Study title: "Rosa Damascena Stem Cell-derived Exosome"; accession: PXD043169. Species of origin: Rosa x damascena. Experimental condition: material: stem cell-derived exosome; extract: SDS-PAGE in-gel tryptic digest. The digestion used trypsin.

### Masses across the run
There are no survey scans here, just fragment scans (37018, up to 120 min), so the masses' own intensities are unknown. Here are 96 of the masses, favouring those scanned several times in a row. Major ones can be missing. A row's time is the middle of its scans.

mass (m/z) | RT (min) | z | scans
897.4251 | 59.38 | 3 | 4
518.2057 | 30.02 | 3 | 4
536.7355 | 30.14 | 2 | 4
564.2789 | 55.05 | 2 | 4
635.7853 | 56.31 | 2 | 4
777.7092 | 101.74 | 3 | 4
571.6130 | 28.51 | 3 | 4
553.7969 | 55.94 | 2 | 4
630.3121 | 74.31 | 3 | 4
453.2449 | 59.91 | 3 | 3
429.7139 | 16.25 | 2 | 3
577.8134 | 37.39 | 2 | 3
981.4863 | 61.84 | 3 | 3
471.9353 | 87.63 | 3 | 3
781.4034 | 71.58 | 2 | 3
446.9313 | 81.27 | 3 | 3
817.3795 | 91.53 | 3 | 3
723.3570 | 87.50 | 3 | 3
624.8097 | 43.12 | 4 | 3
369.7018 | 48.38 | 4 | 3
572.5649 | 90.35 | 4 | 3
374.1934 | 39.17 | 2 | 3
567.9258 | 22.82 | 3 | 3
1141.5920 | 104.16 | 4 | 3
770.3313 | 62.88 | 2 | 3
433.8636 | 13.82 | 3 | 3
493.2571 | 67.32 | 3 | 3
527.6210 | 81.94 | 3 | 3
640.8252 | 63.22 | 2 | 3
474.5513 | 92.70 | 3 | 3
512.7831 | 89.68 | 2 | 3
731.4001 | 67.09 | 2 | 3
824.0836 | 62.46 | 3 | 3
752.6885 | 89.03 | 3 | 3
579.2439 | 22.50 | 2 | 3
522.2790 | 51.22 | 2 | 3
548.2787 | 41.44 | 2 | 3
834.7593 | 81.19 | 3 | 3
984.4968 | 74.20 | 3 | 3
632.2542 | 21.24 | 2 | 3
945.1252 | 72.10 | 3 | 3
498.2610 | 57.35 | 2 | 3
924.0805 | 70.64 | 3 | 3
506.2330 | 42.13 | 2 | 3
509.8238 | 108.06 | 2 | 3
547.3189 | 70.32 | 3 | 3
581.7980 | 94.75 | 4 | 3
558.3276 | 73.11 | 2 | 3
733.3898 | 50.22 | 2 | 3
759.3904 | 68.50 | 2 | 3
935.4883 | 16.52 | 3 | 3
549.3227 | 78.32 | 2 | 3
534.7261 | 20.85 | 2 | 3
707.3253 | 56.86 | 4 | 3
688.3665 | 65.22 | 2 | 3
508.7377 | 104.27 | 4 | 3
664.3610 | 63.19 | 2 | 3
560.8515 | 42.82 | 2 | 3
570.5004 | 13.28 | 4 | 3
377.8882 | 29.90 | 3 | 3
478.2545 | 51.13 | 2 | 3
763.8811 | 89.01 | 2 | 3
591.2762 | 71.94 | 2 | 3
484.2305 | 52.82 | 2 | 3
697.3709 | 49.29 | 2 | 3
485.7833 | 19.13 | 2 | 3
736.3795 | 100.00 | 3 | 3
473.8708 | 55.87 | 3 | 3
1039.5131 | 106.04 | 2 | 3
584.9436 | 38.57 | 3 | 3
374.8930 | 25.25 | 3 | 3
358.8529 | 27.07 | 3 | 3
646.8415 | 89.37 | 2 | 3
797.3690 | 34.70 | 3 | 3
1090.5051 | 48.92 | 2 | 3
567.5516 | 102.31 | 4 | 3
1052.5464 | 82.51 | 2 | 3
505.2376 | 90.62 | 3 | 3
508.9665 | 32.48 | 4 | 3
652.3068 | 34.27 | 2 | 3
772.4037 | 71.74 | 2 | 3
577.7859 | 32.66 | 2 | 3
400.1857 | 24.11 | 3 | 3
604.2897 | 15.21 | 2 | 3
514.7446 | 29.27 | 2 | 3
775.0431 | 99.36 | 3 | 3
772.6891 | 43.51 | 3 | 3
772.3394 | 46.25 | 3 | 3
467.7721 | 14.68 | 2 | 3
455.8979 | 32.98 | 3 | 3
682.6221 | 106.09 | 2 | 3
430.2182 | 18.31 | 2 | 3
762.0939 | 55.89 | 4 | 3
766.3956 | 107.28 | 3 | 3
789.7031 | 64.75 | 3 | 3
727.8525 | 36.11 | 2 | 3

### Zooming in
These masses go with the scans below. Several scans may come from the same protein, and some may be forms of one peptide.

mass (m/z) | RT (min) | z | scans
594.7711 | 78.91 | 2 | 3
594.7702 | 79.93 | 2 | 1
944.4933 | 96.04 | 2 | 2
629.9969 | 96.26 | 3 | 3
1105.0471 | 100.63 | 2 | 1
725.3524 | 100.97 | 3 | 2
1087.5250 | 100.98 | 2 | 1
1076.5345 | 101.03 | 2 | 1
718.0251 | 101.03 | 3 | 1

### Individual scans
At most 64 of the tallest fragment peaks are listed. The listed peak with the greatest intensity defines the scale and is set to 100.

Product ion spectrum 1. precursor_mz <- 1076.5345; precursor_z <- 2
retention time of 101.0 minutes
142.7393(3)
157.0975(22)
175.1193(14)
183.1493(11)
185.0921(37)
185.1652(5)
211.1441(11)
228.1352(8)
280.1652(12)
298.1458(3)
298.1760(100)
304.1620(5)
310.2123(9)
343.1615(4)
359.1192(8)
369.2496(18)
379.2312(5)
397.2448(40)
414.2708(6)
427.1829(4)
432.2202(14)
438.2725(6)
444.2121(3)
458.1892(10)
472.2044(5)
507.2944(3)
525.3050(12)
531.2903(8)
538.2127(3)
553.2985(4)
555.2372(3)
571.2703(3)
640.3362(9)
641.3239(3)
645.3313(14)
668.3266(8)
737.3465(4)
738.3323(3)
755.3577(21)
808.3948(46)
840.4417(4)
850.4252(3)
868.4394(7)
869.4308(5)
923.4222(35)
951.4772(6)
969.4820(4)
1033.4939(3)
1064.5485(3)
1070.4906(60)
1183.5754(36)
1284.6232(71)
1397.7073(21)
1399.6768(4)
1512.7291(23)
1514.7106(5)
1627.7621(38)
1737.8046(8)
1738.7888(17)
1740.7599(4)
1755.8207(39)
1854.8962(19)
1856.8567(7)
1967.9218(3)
Plausible peptides:
- SPIVQDDITLFDYNVQER (confident)
From: alpha-mannosidase (RchiOBHm_Chr2g0176481, A0A2P6S6P6, Rosa chinensis)
Interpreted peaks:
142.7393(3) n/a
157.0975(22) a2
175.1193(14) y1
183.1493(11) int(PI-CO)
185.0921(37) b2
185.1652(5) n/a
211.1441(11) int(PI)
228.1352(8) int(VQ)
280.1652(12) b3-H2O
298.1458(3) n/a
298.1760(100) b3
304.1620(5) y2
310.2123(9) int(PIV)
343.1615(4) int(VQD)
359.1192(8) int(QDD)
369.2496(18) a4
379.2312(5) b4-H2O
397.2448(40) b4
414.2708(6) n/a
427.1829(4) n/a
432.2202(14) y3
438.2725(6) int(PIVQ)
444.2121(3) n/a
458.1892(10) int(VQDD)
472.2044(5) int(QDDI)
507.2944(3) b5-H2O
525.3050(12) b5
531.2903(8) y4
538.2127(3) n/a
553.2985(4) int(PIVQD)
555.2372(3) n/a
571.2703(3) n/a
640.3362(9) b6
641.3239(3) n/a
645.3313(14) y5
668.3266(8) int(PIVQDD)
737.3465(4) b7-H2O
738.3323(3) b7-NH3
755.3577(21) b7
808.3948(46) y6
840.4417(4) a8
850.4252(3) b8-H2O
868.4394(7) b8
869.4308(5) n/a
923.4222(35) y7
951.4772(6) b9-H2O
969.4820(4) b9
1033.4939(3) n/a
1064.5485(3) n/a
1070.4906(60) y8
1183.5754(36) y9
1284.6232(71) y10
1397.7073(21) y11
1399.6768(4) n/a
1512.7291(23) y12
1514.7106(5) n/a
1627.7621(38) y13
1737.8046(8) y14-H2O
1738.7888(17) y14-NH3
1740.7599(4) n/a
1755.8207(39) y14
1854.8962(19) y15
1856.8567(7) n/a
1967.9218(3) n/a

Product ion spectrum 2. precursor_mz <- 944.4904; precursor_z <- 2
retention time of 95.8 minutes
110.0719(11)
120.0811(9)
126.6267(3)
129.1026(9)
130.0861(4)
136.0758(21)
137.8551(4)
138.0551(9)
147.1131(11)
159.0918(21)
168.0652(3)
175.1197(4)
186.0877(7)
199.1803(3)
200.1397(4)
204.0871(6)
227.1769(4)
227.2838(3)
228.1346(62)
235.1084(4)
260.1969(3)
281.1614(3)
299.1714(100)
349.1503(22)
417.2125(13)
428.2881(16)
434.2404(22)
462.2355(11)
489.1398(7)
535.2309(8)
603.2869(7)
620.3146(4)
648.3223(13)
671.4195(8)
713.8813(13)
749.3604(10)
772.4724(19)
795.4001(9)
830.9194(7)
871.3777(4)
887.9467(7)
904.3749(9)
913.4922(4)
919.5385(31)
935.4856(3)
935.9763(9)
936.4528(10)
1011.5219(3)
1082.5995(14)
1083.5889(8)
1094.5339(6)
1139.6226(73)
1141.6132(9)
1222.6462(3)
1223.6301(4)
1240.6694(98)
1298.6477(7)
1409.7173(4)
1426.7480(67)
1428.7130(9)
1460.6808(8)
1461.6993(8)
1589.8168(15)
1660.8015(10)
Plausible peptides:
- INAYWTGYFTSRPALK (confident)
From: alpha-mannosidase (RchiOBHm_Chr2g0176481, A0A2P6S6P6, Rosa chinensis)
Interpreted peaks:
110.0719(11) n/a
120.0811(9) imm(F)
126.6267(3) n/a
129.1026(9) y1-H2O
130.0861(4) y1-NH3
136.0758(21) imm(Y)
137.8551(4) n/a
138.0551(9) n/a
147.1131(11) y1
159.0918(21) imm(W)
168.0652(3) n/a
175.1197(4) n/a
186.0877(7) int(NA)
199.1803(3) n/a
200.1397(4) a2
204.0871(6) n/a
227.1769(4) n/a
227.2838(3) n/a
228.1346(62) b2
235.1084(4) int(AY)
260.1969(3) y2
281.1614(3) b3-H2O
299.1714(100) b3
349.1503(22) int(NAY)
417.2125(13) n/a
428.2881(16) y4
434.2404(22) a4
462.2355(11) b4
489.1398(7) n/a
535.2309(8) int(NAYW)
603.2869(7) n/a
620.3146(4) n/a
648.3223(13) b5
671.4195(8) y6
713.8813(13) y12++
749.3604(10) b6
772.4724(19) y7
795.4001(9) y13++
830.9194(7) y14++
871.3777(4) n/a
887.9467(7) y15++
904.3749(9) n/a
913.4922(4) n/a
919.5385(31) y8
935.4856(3) precursor-H2O++
935.9763(9) precursor-NH3++
936.4528(10) n/a
1011.5219(3) n/a
1082.5995(14) y9
1083.5889(8) n/a
1094.5339(6) n/a
1139.6226(73) y10
1141.6132(9) n/a
1222.6462(3) y11-H2O
1223.6301(4) y11-NH3
1240.6694(98) y11
1298.6477(7) n/a
1409.7173(4) y12-NH3
1426.7480(67) y12
1428.7130(9) n/a
1460.6808(8) b12
1461.6993(8) n/a
1589.8168(15) y13
1660.8015(10) n/a

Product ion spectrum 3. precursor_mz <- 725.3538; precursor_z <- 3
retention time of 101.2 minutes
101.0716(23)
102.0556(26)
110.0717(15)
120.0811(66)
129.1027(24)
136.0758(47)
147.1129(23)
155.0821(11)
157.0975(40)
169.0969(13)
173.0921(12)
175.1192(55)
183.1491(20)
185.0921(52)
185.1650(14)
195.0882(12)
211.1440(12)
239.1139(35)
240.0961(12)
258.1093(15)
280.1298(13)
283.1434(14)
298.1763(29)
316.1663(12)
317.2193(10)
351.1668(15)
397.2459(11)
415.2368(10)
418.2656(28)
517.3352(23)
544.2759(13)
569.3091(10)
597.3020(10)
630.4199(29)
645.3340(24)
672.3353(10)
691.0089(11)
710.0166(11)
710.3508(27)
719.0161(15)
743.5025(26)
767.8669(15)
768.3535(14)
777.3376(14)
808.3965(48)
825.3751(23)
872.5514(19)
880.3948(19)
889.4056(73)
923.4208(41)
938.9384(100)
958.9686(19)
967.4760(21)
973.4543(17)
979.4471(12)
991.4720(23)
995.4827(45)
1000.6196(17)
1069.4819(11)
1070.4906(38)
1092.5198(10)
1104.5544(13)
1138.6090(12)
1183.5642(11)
Compared with scan 1, this peptide measures about 21.99 Da heavier. Shared peaks include scan 1's b3, b4, y1, y5, y6, y7, y8 and y9. Moved by the same mass: scan 1's b7 to 777.34, b9 to 991.47.
Plausible peptides:
- SPIVQDDITLFDYNVQER and a sodium ion in place of a proton (+21.982 Da), position not fixed by the fragments (fairly confident)
From: alpha-mannosidase (RchiOBHm_Chr2g0176481, A0A2P6S6P6, Rosa chinensis)
Interpreted peaks:
101.0716(23) imm(Q)
102.0556(26) imm(E)
110.0717(15) n/a
120.0811(66) imm(F)
129.1027(24) n/a
136.0758(47) imm(Y)
147.1129(23) n/a
155.0821(11) n/a
157.0975(40) a2
169.0969(13) n/a
173.0921(12) n/a
175.1192(55) y1
183.1491(20) int(PI-CO)
185.0921(52) b2
185.1650(14) n/a
195.0882(12) n/a
211.1440(12) int(PI)
239.1139(35) n/a
240.0961(12) int(QE-H2O)
258.1093(15) int(QE)
280.1298(13) n/a
283.1434(14) n/a
298.1763(29) b3
316.1663(12) n/a
317.2193(10) n/a
351.1668(15) n/a
397.2459(11) b4
415.2368(10) n/a
418.2656(28) n/a
517.3352(23) n/a
544.2759(13) n/a
569.3091(10) n/a
597.3020(10) n/a
630.4199(29) n/a
645.3340(24) y5
672.3353(10) n/a
691.0089(11) n/a
710.0166(11) n/a
710.3508(27) n/a
719.0161(15) n/a
743.5025(26) n/a
767.8669(15) y12++
768.3535(14) n/a
777.3376(14) b7
808.3965(48) y6
825.3751(23) y13++
872.5514(19) n/a
880.3948(19) y14-H2O++
889.4056(73) y14++
923.4208(41) y7
938.9384(100) y15++
958.9686(19) n/a
967.4760(21) n/a
973.4543(17) b9-H2O
979.4471(12) n/a
991.4720(23) b9
995.4827(45) y16++
1000.6196(17) n/a
1069.4819(11) n/a
1070.4906(38) y8
1092.5198(10) n/a
1104.5544(13) b10
1138.6090(12) n/a
1183.5642(11) y9

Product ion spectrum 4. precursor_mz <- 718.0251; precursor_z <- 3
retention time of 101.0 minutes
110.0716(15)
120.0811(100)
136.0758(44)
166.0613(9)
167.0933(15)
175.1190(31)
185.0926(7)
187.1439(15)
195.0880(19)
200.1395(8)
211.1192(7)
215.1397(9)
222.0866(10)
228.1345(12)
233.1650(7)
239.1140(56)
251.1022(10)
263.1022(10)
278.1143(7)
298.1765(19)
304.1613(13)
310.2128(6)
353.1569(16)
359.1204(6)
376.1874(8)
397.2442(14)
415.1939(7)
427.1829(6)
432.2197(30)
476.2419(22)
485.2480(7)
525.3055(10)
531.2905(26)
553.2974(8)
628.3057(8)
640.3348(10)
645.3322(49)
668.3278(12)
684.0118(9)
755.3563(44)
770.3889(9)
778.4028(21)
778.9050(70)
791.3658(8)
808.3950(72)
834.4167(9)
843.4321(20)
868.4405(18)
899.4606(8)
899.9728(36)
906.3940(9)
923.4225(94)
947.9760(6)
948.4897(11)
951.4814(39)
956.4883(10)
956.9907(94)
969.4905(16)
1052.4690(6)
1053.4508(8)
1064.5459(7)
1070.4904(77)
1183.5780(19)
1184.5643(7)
Same neutral mass as scan 1, at another charge and at about the same time. The peaks in common include that scan's y2, y3, y4, y5, y6, y7, y8 and y9.
Plausible peptides:
- SPIVQDDITLFDYNVQER (confident)
From: alpha-mannosidase (RchiOBHm_Chr2g0176481, A0A2P6S6P6, Rosa chinensis)
Interpreted peaks:
110.0716(15) n/a
120.0811(100) imm(F)
136.0758(44) imm(Y)
166.0613(9) n/a
167.0933(15) n/a
175.1190(31) y1
185.0926(7) b2
187.1439(15) int(IT-CO)
195.0880(19) n/a
200.1395(8) int(VQ-CO)
211.1192(7) n/a
215.1397(9) int(IT)
222.0866(10) n/a
228.1345(12) int(VQ)
233.1650(7) n/a
239.1140(56) n/a
251.1022(10) n/a
263.1022(10) int(FD)
278.1143(7) int(YN)
298.1765(19) b3
304.1613(13) y2
310.2128(6) int(PIV)
353.1569(16) n/a
359.1204(6) int(QDD)
376.1874(8) int(LFD)
397.2442(14) b4
415.1939(7) y3-NH3
427.1829(6) n/a
432.2197(30) y3
476.2419(22) n/a
485.2480(7) n/a
525.3055(10) b5
531.2905(26) y4
553.2974(8) int(PIVQD)
628.3057(8) y5-NH3
640.3348(10) b6
645.3322(49) y5
668.3278(12) int(PIVQDD)
684.0118(9) n/a
755.3563(44) b7
770.3889(9) n/a
778.4028(21) n/a
778.9050(70) n/a
791.3658(8) y6-NH3
808.3950(72) y6
834.4167(9) n/a
843.4321(20) n/a
868.4405(18) b8
899.4606(8) n/a
899.9728(36) n/a
906.3940(9) y7-NH3
923.4225(94) y7
947.9760(6) n/a
948.4897(11) n/a
951.4814(39) b9-H2O
956.4883(10) n/a
956.9907(94) n/a
969.4905(16) b9
1052.4690(6) n/a
1053.4508(8) n/a
1064.5459(7) n/a
1070.4904(77) y8
1183.5780(19) y9
1184.5643(7) n/a

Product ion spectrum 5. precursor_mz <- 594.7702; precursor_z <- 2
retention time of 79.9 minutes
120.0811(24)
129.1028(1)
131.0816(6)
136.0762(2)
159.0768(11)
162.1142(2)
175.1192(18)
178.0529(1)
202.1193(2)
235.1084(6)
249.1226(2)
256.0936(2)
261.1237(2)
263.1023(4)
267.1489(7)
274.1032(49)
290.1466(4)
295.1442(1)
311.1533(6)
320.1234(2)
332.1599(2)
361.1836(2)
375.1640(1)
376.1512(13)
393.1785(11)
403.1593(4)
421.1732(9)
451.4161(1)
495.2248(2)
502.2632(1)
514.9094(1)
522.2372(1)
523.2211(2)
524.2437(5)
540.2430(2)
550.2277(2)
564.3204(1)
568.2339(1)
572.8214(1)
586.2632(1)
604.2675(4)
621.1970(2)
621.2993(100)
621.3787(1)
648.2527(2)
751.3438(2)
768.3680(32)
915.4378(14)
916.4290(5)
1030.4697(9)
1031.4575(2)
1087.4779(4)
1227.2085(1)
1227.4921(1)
Plausible peptides:
- TGDFFPYADR (confident)
From: alpha-mannosidase (RchiOBHm_Chr2g0176481, A0A2P6S6P6, Rosa chinensis)
Interpreted peaks:
120.0811(24) imm(F)
129.1028(1) n/a
131.0816(6) a2
136.0762(2) imm(Y)
159.0768(11) b2
162.1142(2) n/a
175.1192(18) y1
178.0529(1) n/a
202.1193(2) n/a
235.1084(6) int(YA)
249.1226(2) n/a
256.0936(2) b3-H2O
261.1237(2) int(PY)
263.1023(4) int(DF)
267.1489(7) int(FF-CO)
274.1032(49) b3
290.1466(4) y2
295.1442(1) int(FF)
311.1533(6) y5++
320.1234(2) int(GDF)
332.1599(2) int(PYA)
361.1836(2) y3
375.1640(1) n/a
376.1512(13) n/a
393.1785(11) a4
403.1593(4) b4-H2O
421.1732(9) b4
451.4161(1) n/a
495.2248(2) n/a
502.2632(1) n/a
514.9094(1) n/a
522.2372(1) n/a
523.2211(2) n/a
524.2437(5) y4
540.2430(2) n/a
550.2277(2) b5-H2O
564.3204(1) n/a
568.2339(1) n/a
572.8214(1) n/a
586.2632(1) precursor-NH3++
604.2675(4) y5-NH3
621.1970(2) n/a
621.2993(100) y5
621.3787(1) n/a
648.2527(2) n/a
751.3438(2) y6-NH3
768.3680(32) y6
915.4378(14) y7
916.4290(5) n/a
1030.4697(9) y8
1031.4575(2) n/a
1087.4779(4) y9
1227.2085(1) n/a
1227.4921(1) n/a

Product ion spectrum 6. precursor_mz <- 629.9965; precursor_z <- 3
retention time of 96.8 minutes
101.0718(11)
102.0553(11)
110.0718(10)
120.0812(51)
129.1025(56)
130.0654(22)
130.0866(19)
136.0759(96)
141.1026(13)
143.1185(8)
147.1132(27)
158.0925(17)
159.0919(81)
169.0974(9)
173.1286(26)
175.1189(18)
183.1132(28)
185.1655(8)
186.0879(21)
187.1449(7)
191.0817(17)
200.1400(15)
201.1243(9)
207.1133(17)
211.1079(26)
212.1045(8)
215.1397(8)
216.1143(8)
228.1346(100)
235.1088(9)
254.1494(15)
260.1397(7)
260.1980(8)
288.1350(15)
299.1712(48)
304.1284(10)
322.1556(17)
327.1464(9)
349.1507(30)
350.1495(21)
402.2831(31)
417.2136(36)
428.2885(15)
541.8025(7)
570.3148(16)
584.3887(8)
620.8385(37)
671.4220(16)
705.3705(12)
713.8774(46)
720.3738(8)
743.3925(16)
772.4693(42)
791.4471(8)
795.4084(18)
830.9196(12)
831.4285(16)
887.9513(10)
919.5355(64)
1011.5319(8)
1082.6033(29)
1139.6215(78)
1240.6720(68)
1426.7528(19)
The same neutral mass as scan 2, in a different charge state. Recurring here: that scan's y9, y10, y11, y12, y12++, y13++, y14++ and y15++.
Plausible peptides:
- INAYWTGYFTSRPALK (confident)
From: alpha-mannosidase (RchiOBHm_Chr2g0176481, A0A2P6S6P6, Rosa chinensis)
Interpreted peaks:
101.0718(11) n/a
102.0553(11) n/a
110.0718(10) n/a
120.0812(51) imm(F)
129.1025(56) y1-H2O
130.0654(22) n/a
130.0866(19) y1-NH3
136.0759(96) imm(Y)
141.1026(13) int(PA-CO)
143.1185(8) n/a
147.1132(27) y1
158.0925(17) int(NA-CO)
159.0919(81) imm(W)
169.0974(9) int(PA)
173.1286(26) n/a
175.1189(18) n/a
183.1132(28) n/a
185.1655(8) n/a
186.0879(21) int(NA)
187.1449(7) n/a
191.0817(17) n/a
200.1400(15) a2
201.1243(9) n/a
207.1133(17) int(AY-CO)
211.1079(26) b2-NH3
212.1045(8) n/a
215.1397(8) n/a
216.1143(8) n/a
228.1346(100) b2
235.1088(9) int(AY)
254.1494(15) n/a
260.1397(7) int(WT-CO)
260.1980(8) y2
288.1350(15) int(WT)
299.1712(48) b3
304.1284(10) n/a
322.1556(17) int(YW-CO)
327.1464(9) n/a
349.1507(30) int(NAY)
350.1495(21) int(YW)
402.2831(31) n/a
417.2136(36) n/a
428.2885(15) y4
541.8025(7) y9++
570.3148(16) y10++
584.3887(8) y5
620.8385(37) y11++
671.4220(16) y6
705.3705(12) y12-NH3++
713.8774(46) y12++
720.3738(8) n/a
743.3925(16) n/a
772.4693(42) y7
791.4471(8) n/a
795.4084(18) y13++
830.9196(12) y14++
831.4285(16) y14++ 13C
887.9513(10) y15++
919.5355(64) y8
1011.5319(8) n/a
1082.6033(29) y9
1139.6215(78) y10
1240.6720(68) y11
1426.7528(19) y12

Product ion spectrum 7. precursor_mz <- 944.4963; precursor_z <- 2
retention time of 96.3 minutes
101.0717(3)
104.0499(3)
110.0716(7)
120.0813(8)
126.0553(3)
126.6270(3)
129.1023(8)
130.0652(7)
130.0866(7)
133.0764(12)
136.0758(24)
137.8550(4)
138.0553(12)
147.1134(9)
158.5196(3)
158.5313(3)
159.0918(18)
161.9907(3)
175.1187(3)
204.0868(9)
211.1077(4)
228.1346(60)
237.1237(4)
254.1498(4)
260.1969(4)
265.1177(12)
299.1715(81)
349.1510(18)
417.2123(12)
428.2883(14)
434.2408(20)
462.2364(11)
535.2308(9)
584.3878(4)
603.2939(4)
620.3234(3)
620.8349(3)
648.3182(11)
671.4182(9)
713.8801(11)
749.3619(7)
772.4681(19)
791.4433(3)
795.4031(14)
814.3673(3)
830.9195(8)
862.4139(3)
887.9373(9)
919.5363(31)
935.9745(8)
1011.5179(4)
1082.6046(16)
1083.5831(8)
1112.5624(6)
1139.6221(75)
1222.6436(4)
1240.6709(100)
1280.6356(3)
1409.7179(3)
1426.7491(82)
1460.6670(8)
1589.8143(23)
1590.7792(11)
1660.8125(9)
Same neutral mass as scan 6, at another charge. The peaks in common include scan 6's y10, y11, y11++, y12, y12++, y13++, y14++ and y15++.
Plausible peptides:
- INAYWTGYFTSRPALK (confident)
From: alpha-mannosidase (RchiOBHm_Chr2g0176481, A0A2P6S6P6, Rosa chinensis)
Interpreted peaks:
101.0717(3) n/a
104.0499(3) n/a
110.0716(7) n/a
120.0813(8) imm(F)
126.0553(3) n/a
126.6270(3) n/a
129.1023(8) y1-H2O
130.0652(7) n/a
130.0866(7) y1-NH3
133.0764(12) n/a
136.0758(24) imm(Y)
137.8550(4) n/a
138.0553(12) n/a
147.1134(9) y1
158.5196(3) n/a
158.5313(3) n/a
159.0918(18) imm(W)
161.9907(3) n/a
175.1187(3) n/a
204.0868(9) n/a
211.1077(4) b2-NH3
228.1346(60) b2
237.1237(4) n/a
254.1498(4) n/a
260.1969(4) y2
265.1177(12) n/a
299.1715(81) b3
349.1510(18) int(NAY)
417.2123(12) n/a
428.2883(14) y4
434.2408(20) a4
462.2364(11) b4
535.2308(9) int(NAYW)
584.3878(4) y5
603.2939(4) n/a
620.3234(3) a5
620.8349(3) y11++
648.3182(11) b5
671.4182(9) y6
713.8801(11) y12++
749.3619(7) b6
772.4681(19) y7
791.4433(3) n/a
795.4031(14) y13++
814.3673(3) n/a
830.9195(8) y14++
862.4139(3) n/a
887.9373(9) y15++
919.5363(31) y8
935.9745(8) precursor-NH3++
1011.5179(4) n/a
1082.6046(16) y9
1083.5831(8) n/a
1112.5624(6) n/a
1139.6221(75) y10
1222.6436(4) y11-H2O
1240.6709(100) y11
1280.6356(3) n/a
1409.7179(3) y12-NH3
1426.7491(82) y12
1460.6670(8) n/a
1589.8143(23) y13
1590.7792(11) n/a
1660.8125(9) n/a

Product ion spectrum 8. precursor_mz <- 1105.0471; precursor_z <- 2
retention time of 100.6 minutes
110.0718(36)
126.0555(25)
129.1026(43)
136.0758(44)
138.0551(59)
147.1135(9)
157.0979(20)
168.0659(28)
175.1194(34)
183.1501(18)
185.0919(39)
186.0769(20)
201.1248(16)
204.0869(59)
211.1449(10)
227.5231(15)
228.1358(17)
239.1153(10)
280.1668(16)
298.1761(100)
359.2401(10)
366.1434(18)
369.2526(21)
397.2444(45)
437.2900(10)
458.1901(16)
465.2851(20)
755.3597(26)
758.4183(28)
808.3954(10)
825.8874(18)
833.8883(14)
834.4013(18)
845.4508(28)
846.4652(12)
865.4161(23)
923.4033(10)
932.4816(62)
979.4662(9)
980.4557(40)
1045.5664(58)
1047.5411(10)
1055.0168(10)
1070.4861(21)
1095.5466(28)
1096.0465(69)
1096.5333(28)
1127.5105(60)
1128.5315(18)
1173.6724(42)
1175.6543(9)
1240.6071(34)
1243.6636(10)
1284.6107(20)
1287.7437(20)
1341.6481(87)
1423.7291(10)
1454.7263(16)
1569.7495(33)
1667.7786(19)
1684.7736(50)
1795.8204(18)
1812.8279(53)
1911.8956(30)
Against scan 1, this peptide measures about 57.03 Da heavier. Recurring here: scan 1's b2, b3, b4, b7 and y1. Shifted by that mass: scan 1's y6 to 865.42, y7 to 980.46, y8 to 1127.51, y9 to 1240.61, y10 to 1341.65.
Plausible peptides:
- SPIVQDDITLFDYNVQE[Carbamidomethyl]R (tentative)
- SPIVQDDITLFD[Carbamidomethyl]YNVQER (doubtful)
The fragments leave the site open.
From: alpha-mannosidase (RchiOBHm_Chr2g0176481, A0A2P6S6P6, Rosa chinensis), if the peptide is right
Interpreted peaks for the first candidate:
110.0718(36) n/a
126.0555(25) n/a
129.1026(43) n/a
136.0758(44) imm(Y)
138.0551(59) n/a
147.1135(9) n/a
157.0979(20) a2
168.0659(28) n/a
175.1194(34) y1
183.1501(18) int(PI-CO)
185.0919(39) b2
186.0769(20) n/a
201.1248(16) n/a
204.0869(59) n/a
211.1449(10) int(PI)
227.5231(15) n/a
228.1358(17) int(VQ)
239.1153(10) n/a
280.1668(16) b3-H2O
298.1761(100) b3
359.2401(10) n/a
366.1434(18) n/a
369.2526(21) a4
397.2444(45) b4
437.2900(10) n/a
458.1901(16) int(VQDD)
465.2851(20) n/a
755.3597(26) b7
758.4183(28) n/a
808.3954(10) n/a
825.8874(18) n/a
833.8883(14) y13-H2O++
834.4013(18) n/a
845.4508(28) n/a
846.4652(12) n/a
865.4161(23) y6
923.4033(10) n/a
932.4816(62) n/a
979.4662(9) n/a
980.4557(40) y7
1045.5664(58) n/a
1047.5411(10) n/a
1055.0168(10) n/a
1070.4861(21) n/a
1095.5466(28) n/a
1096.0465(69) precursor-H2O++
1096.5333(28) precursor-NH3++
1127.5105(60) y8
1128.5315(18) n/a
1173.6724(42) n/a
1175.6543(9) n/a
1240.6071(34) y9
1243.6636(10) n/a
1284.6107(20) n/a
1287.7437(20) n/a
1341.6481(87) y10
1423.7291(10) n/a
1454.7263(16) y11
1569.7495(33) y12
1667.7786(19) y13-NH3
1684.7736(50) y13
1795.8204(18) y14-NH3
1812.8279(53) y14
1911.8956(30) y15

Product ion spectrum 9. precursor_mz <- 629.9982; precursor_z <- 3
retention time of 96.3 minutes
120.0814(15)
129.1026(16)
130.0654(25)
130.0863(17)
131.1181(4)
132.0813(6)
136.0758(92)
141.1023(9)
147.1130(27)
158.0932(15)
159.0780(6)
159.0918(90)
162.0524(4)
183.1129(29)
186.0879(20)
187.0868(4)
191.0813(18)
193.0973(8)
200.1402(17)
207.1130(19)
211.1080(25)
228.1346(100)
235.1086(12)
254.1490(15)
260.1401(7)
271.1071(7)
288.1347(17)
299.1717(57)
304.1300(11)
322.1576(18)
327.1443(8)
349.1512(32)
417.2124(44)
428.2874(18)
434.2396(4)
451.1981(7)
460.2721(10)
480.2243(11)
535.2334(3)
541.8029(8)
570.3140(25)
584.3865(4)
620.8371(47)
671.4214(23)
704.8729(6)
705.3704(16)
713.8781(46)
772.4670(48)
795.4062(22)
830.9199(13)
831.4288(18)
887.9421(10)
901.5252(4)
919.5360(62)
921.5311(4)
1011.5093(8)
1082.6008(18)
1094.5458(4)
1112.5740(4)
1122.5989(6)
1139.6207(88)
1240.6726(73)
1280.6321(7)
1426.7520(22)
The same precursor as scan 6. Shared peaks include that scan's y10, y10++, y11, y11++, y12, y12++, y13++ and y15++.
Plausible peptides:
- INAYWTGYFTSRPALK (confident)
From: alpha-mannosidase (RchiOBHm_Chr2g0176481, A0A2P6S6P6, Rosa chinensis)
Interpreted peaks:
120.0814(15) imm(F)
129.1026(16) y1-H2O
130.0654(25) n/a
130.0863(17) y1-NH3
131.1181(4) n/a
132.0813(6) n/a
136.0758(92) imm(Y)
141.1023(9) n/a
147.1130(27) y1
158.0932(15) int(NA-CO)
159.0780(6) int(TG)
159.0918(90) imm(W)
162.0524(4) n/a
183.1129(29) n/a
186.0879(20) int(NA)
187.0868(4) n/a
191.0813(18) n/a
193.0973(8) n/a
200.1402(17) a2
207.1130(19) int(AY-CO)
211.1080(25) b2-NH3
228.1346(100) b2
235.1086(12) int(AY)
254.1490(15) n/a
260.1401(7) int(WT-CO)
271.1071(7) n/a
288.1347(17) int(WT)
299.1717(57) b3
304.1300(11) n/a
322.1576(18) n/a
327.1443(8) n/a
349.1512(32) int(NAY)
417.2124(44) n/a
428.2874(18) y4
434.2396(4) n/a
451.1981(7) int(YWT)
460.2721(10) y8++
480.2243(11) n/a
535.2334(3) int(NAYW)
541.8029(8) y9++
570.3140(25) y10++
584.3865(4) y5
620.8371(47) y11++
671.4214(23) y6
704.8729(6) y12-H2O++
705.3704(16) y12-NH3++
713.8781(46) y12++
772.4670(48) y7
795.4062(22) y13++
830.9199(13) n/a
831.4288(18) n/a
887.9421(10) y15++
901.5252(4) y8-H2O
919.5360(62) y8
921.5311(4) n/a
1011.5093(8) n/a
1082.6008(18) y9
1094.5458(4) n/a
1112.5740(4) n/a
1122.5989(6) y10-NH3
1139.6207(88) y10
1240.6726(73) y11
1280.6321(7) n/a
1426.7520(22) y12

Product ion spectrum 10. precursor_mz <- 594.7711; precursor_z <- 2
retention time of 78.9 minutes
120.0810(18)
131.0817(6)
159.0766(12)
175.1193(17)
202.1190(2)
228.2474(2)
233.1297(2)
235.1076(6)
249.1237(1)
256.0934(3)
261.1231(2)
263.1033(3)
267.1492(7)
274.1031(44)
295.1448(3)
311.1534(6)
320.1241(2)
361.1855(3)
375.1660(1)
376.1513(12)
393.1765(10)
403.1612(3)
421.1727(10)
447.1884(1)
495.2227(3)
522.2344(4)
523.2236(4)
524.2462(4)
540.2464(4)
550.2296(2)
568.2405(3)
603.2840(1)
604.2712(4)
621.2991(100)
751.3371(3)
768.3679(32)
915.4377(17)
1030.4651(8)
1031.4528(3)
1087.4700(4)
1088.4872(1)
Same precursor as scan 5. Shared peaks include scan 5's y1, y3, y4, y5, y5++, y6, y7 and y8.
Plausible peptides:
- TGDFFPYADR (confident)
From: alpha-mannosidase (RchiOBHm_Chr2g0176481, A0A2P6S6P6, Rosa chinensis)
Interpreted peaks:
120.0810(18) imm(F)
131.0817(6) a2
159.0766(12) b2
175.1193(17) y1
202.1190(2) n/a
228.2474(2) n/a
233.1297(2) int(PY-CO)
235.1076(6) int(YA)
249.1237(1) n/a
256.0934(3) b3-H2O
261.1231(2) int(PY)
263.1033(3) int(DF)
267.1492(7) int(FF-CO)
274.1031(44) b3
295.1448(3) int(FF)
311.1534(6) y5++
320.1241(2) int(GDF)
361.1855(3) y3
375.1660(1) n/a
376.1513(12) n/a
393.1765(10) a4
403.1612(3) b4-H2O
421.1727(10) b4
447.1884(1) int(PYAD)
495.2227(3) n/a
522.2344(4) n/a
523.2236(4) n/a
524.2462(4) y4
540.2464(4) a5
550.2296(2) b5-H2O
568.2405(3) b5
603.2840(1) y5-H2O
604.2712(4) y5-NH3
621.2991(100) y5
751.3371(3) y6-NH3
768.3679(32) y6
915.4377(17) y7
1030.4651(8) y8
1031.4528(3) n/a
1087.4700(4) n/a
1088.4872(1) n/a

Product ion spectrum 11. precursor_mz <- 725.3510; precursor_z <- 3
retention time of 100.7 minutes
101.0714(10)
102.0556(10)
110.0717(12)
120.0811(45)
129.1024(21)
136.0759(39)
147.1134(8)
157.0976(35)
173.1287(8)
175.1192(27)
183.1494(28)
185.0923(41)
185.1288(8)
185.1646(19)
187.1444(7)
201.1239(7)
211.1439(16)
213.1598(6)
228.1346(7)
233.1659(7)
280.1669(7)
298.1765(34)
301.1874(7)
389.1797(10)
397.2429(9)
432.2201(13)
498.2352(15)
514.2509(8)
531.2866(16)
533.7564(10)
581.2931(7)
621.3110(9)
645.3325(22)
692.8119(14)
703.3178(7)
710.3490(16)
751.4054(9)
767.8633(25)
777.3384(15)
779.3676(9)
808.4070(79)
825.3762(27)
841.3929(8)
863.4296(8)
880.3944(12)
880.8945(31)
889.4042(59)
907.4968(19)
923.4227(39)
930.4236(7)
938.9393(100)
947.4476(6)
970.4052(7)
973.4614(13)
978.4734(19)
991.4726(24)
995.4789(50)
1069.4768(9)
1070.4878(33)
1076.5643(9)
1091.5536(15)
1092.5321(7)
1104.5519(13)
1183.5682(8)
The same precursor as scan 3. Recurring here: that scan's y7, y8, y9, y12++, y13++, y14++, y15++ and y16++.
Plausible peptides:
- SPIVQDDITLFDYNVQER plus a sodium ion in place of a proton (+21.982 Da), site not determined (fairly confident)
From: alpha-mannosidase (RchiOBHm_Chr2g0176481, A0A2P6S6P6, Rosa chinensis)
Interpreted peaks:
101.0714(10) imm(Q)
102.0556(10) imm(E)
110.0717(12) n/a
120.0811(45) imm(F)
129.1024(21) n/a
136.0759(39) imm(Y)
147.1134(8) n/a
157.0976(35) a2
173.1287(8) n/a
175.1192(27) y1
183.1494(28) int(PI-CO)
185.0923(41) b2
185.1288(8) n/a
185.1646(19) int(IV-CO)
187.1444(7) n/a
201.1239(7) n/a
211.1439(16) int(PI)
213.1598(6) int(IV)
228.1346(7) int(VQ)
233.1659(7) n/a
280.1669(7) b3-H2O
298.1765(34) b3
301.1874(7) n/a
389.1797(10) n/a
397.2429(9) b4
432.2201(13) y3
498.2352(15) n/a
514.2509(8) n/a
531.2866(16) y4
533.7564(10) n/a
581.2931(7) n/a
621.3110(9) n/a
645.3325(22) y5
692.8119(14) n/a
703.3178(7) n/a
710.3490(16) n/a
751.4054(9) n/a
767.8633(25) y12++
777.3384(15) b7
779.3676(9) n/a
808.4070(79) n/a
825.3762(27) y13++
841.3929(8) n/a
863.4296(8) n/a
880.3944(12) y14-H2O++
880.8945(31) y14-NH3++
889.4042(59) y14++
907.4968(19) n/a
923.4227(39) y7
930.4236(7) y15-NH3++
938.9393(100) y15++
947.4476(6) n/a
970.4052(7) n/a
973.4614(13) b9-H2O
978.4734(19) n/a
991.4726(24) b9
995.4789(50) y16++
1069.4768(9) n/a
1070.4878(33) y8
1076.5643(9) a10
1091.5536(15) n/a
1092.5321(7) n/a
1104.5519(13) b10
1183.5682(8) y9

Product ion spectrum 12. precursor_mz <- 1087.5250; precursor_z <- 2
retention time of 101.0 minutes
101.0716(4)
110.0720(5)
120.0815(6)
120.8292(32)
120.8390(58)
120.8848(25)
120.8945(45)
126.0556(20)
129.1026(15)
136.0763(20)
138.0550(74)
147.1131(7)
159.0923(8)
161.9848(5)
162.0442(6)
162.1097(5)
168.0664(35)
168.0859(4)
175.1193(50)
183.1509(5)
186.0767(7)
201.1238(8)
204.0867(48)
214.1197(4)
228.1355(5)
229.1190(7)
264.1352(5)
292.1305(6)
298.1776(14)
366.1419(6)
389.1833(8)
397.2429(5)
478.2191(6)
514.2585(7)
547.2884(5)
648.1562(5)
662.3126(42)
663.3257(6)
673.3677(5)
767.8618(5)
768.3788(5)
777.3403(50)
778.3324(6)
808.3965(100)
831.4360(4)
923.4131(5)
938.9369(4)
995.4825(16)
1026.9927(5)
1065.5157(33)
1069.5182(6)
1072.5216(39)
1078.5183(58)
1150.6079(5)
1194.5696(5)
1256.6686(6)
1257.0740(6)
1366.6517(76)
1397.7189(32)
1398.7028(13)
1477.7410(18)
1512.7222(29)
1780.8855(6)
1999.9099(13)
Plausible peptides:
- SPIVQDDITLFDYNVQER with a sodium ion in place of a proton (+21.982 Da); the site is not settled (tentative)
From: alpha-mannosidase (RchiOBHm_Chr2g0176481, A0A2P6S6P6, Rosa chinensis), if the peptide is right
Interpreted peaks:
101.0716(4) imm(Q)
110.0720(5) n/a
120.0815(6) imm(F)
120.8292(32) n/a
120.8390(58) n/a
120.8848(25) n/a
120.8945(45) n/a
126.0556(20) n/a
129.1026(15) n/a
136.0763(20) imm(Y)
138.0550(74) n/a
147.1131(7) n/a
159.0923(8) n/a
161.9848(5) n/a
162.0442(6) n/a
162.1097(5) n/a
168.0664(35) n/a
168.0859(4) n/a
175.1193(50) y1
183.1509(5) n/a
186.0767(7) n/a
201.1238(8) int(DI-CO)
204.0867(48) n/a
214.1197(4) int(NV)
228.1355(5) int(VQ)
229.1190(7) int(DI)
264.1352(5) n/a
292.1305(6) n/a
298.1776(14) b3
366.1419(6) n/a
389.1833(8) n/a
397.2429(5) b4
478.2191(6) n/a
514.2585(7) y4-NH3
547.2884(5) n/a
648.1562(5) n/a
662.3126(42) b6
663.3257(6) n/a
673.3677(5) n/a
767.8618(5) n/a
768.3788(5) n/a
777.3403(50) b7
778.3324(6) n/a
808.3965(100) y6
831.4360(4) n/a
923.4131(5) y7
938.9369(4) y15++
995.4825(16) y16++
1026.9927(5) n/a
1065.5157(33) n/a
1069.5182(6) n/a
1072.5216(39) n/a
1078.5183(58) precursor-H2O++
1150.6079(5) n/a
1194.5696(5) n/a
1256.6686(6) n/a
1257.0740(6) n/a
1366.6517(76) b12
1397.7189(32) y11
1398.7028(13) n/a
1477.7410(18) n/a
1512.7222(29) y12
1780.8855(6) n/a
1999.9099(13) b17

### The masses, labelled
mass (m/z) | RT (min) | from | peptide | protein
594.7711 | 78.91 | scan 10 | TGDFFPYADR | alpha-mannosidase (A0A2P6S6P6)
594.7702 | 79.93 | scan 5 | TGDFFPYADR | alpha-mannosidase (A0A2P6S6P6)
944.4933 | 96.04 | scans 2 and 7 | INAYWTGYFTSRPALK | alpha-mannosidase (A0A2P6S6P6)
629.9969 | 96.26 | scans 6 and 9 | INAYWTGYFTSRPALK | alpha-mannosidase (A0A2P6S6P6)
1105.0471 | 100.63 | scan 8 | SPIVQDDITLFDYNVQE[Carbamidomethyl]R (uncertain) | alpha-mannosidase (A0A2P6S6P6), if the peptide is right
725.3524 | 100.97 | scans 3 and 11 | SPIVQDDITLFDYNVQER with a sodium ion in place of a proton (+21.982 Da) (unlocalised) | alpha-mannosidase (A0A2P6S6P6)
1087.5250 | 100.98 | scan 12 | SPIVQDDITLFDYNVQER with a sodium ion in place of a proton (+21.982 Da); the site is not settled (only a guess) | alpha-mannosidase (A0A2P6S6P6), if the peptide is right
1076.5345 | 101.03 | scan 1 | SPIVQDDITLFDYNVQER | alpha-mannosidase (A0A2P6S6P6)
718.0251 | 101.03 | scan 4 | SPIVQDDITLFDYNVQER | alpha-mannosidase (A0A2P6S6P6)

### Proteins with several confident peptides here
- Scans 1, 2, 3, 4, 5, 6, 7, 9, 10 and 11: 3 peptides of alpha-mannosidase (RchiOBHm_Chr2g0176481, A0A2P6S6P6, Rosa chinensis). These scans cover residues 248-265 and 343-368 of its 430 residues. Scans 8 and 12 may belong here too.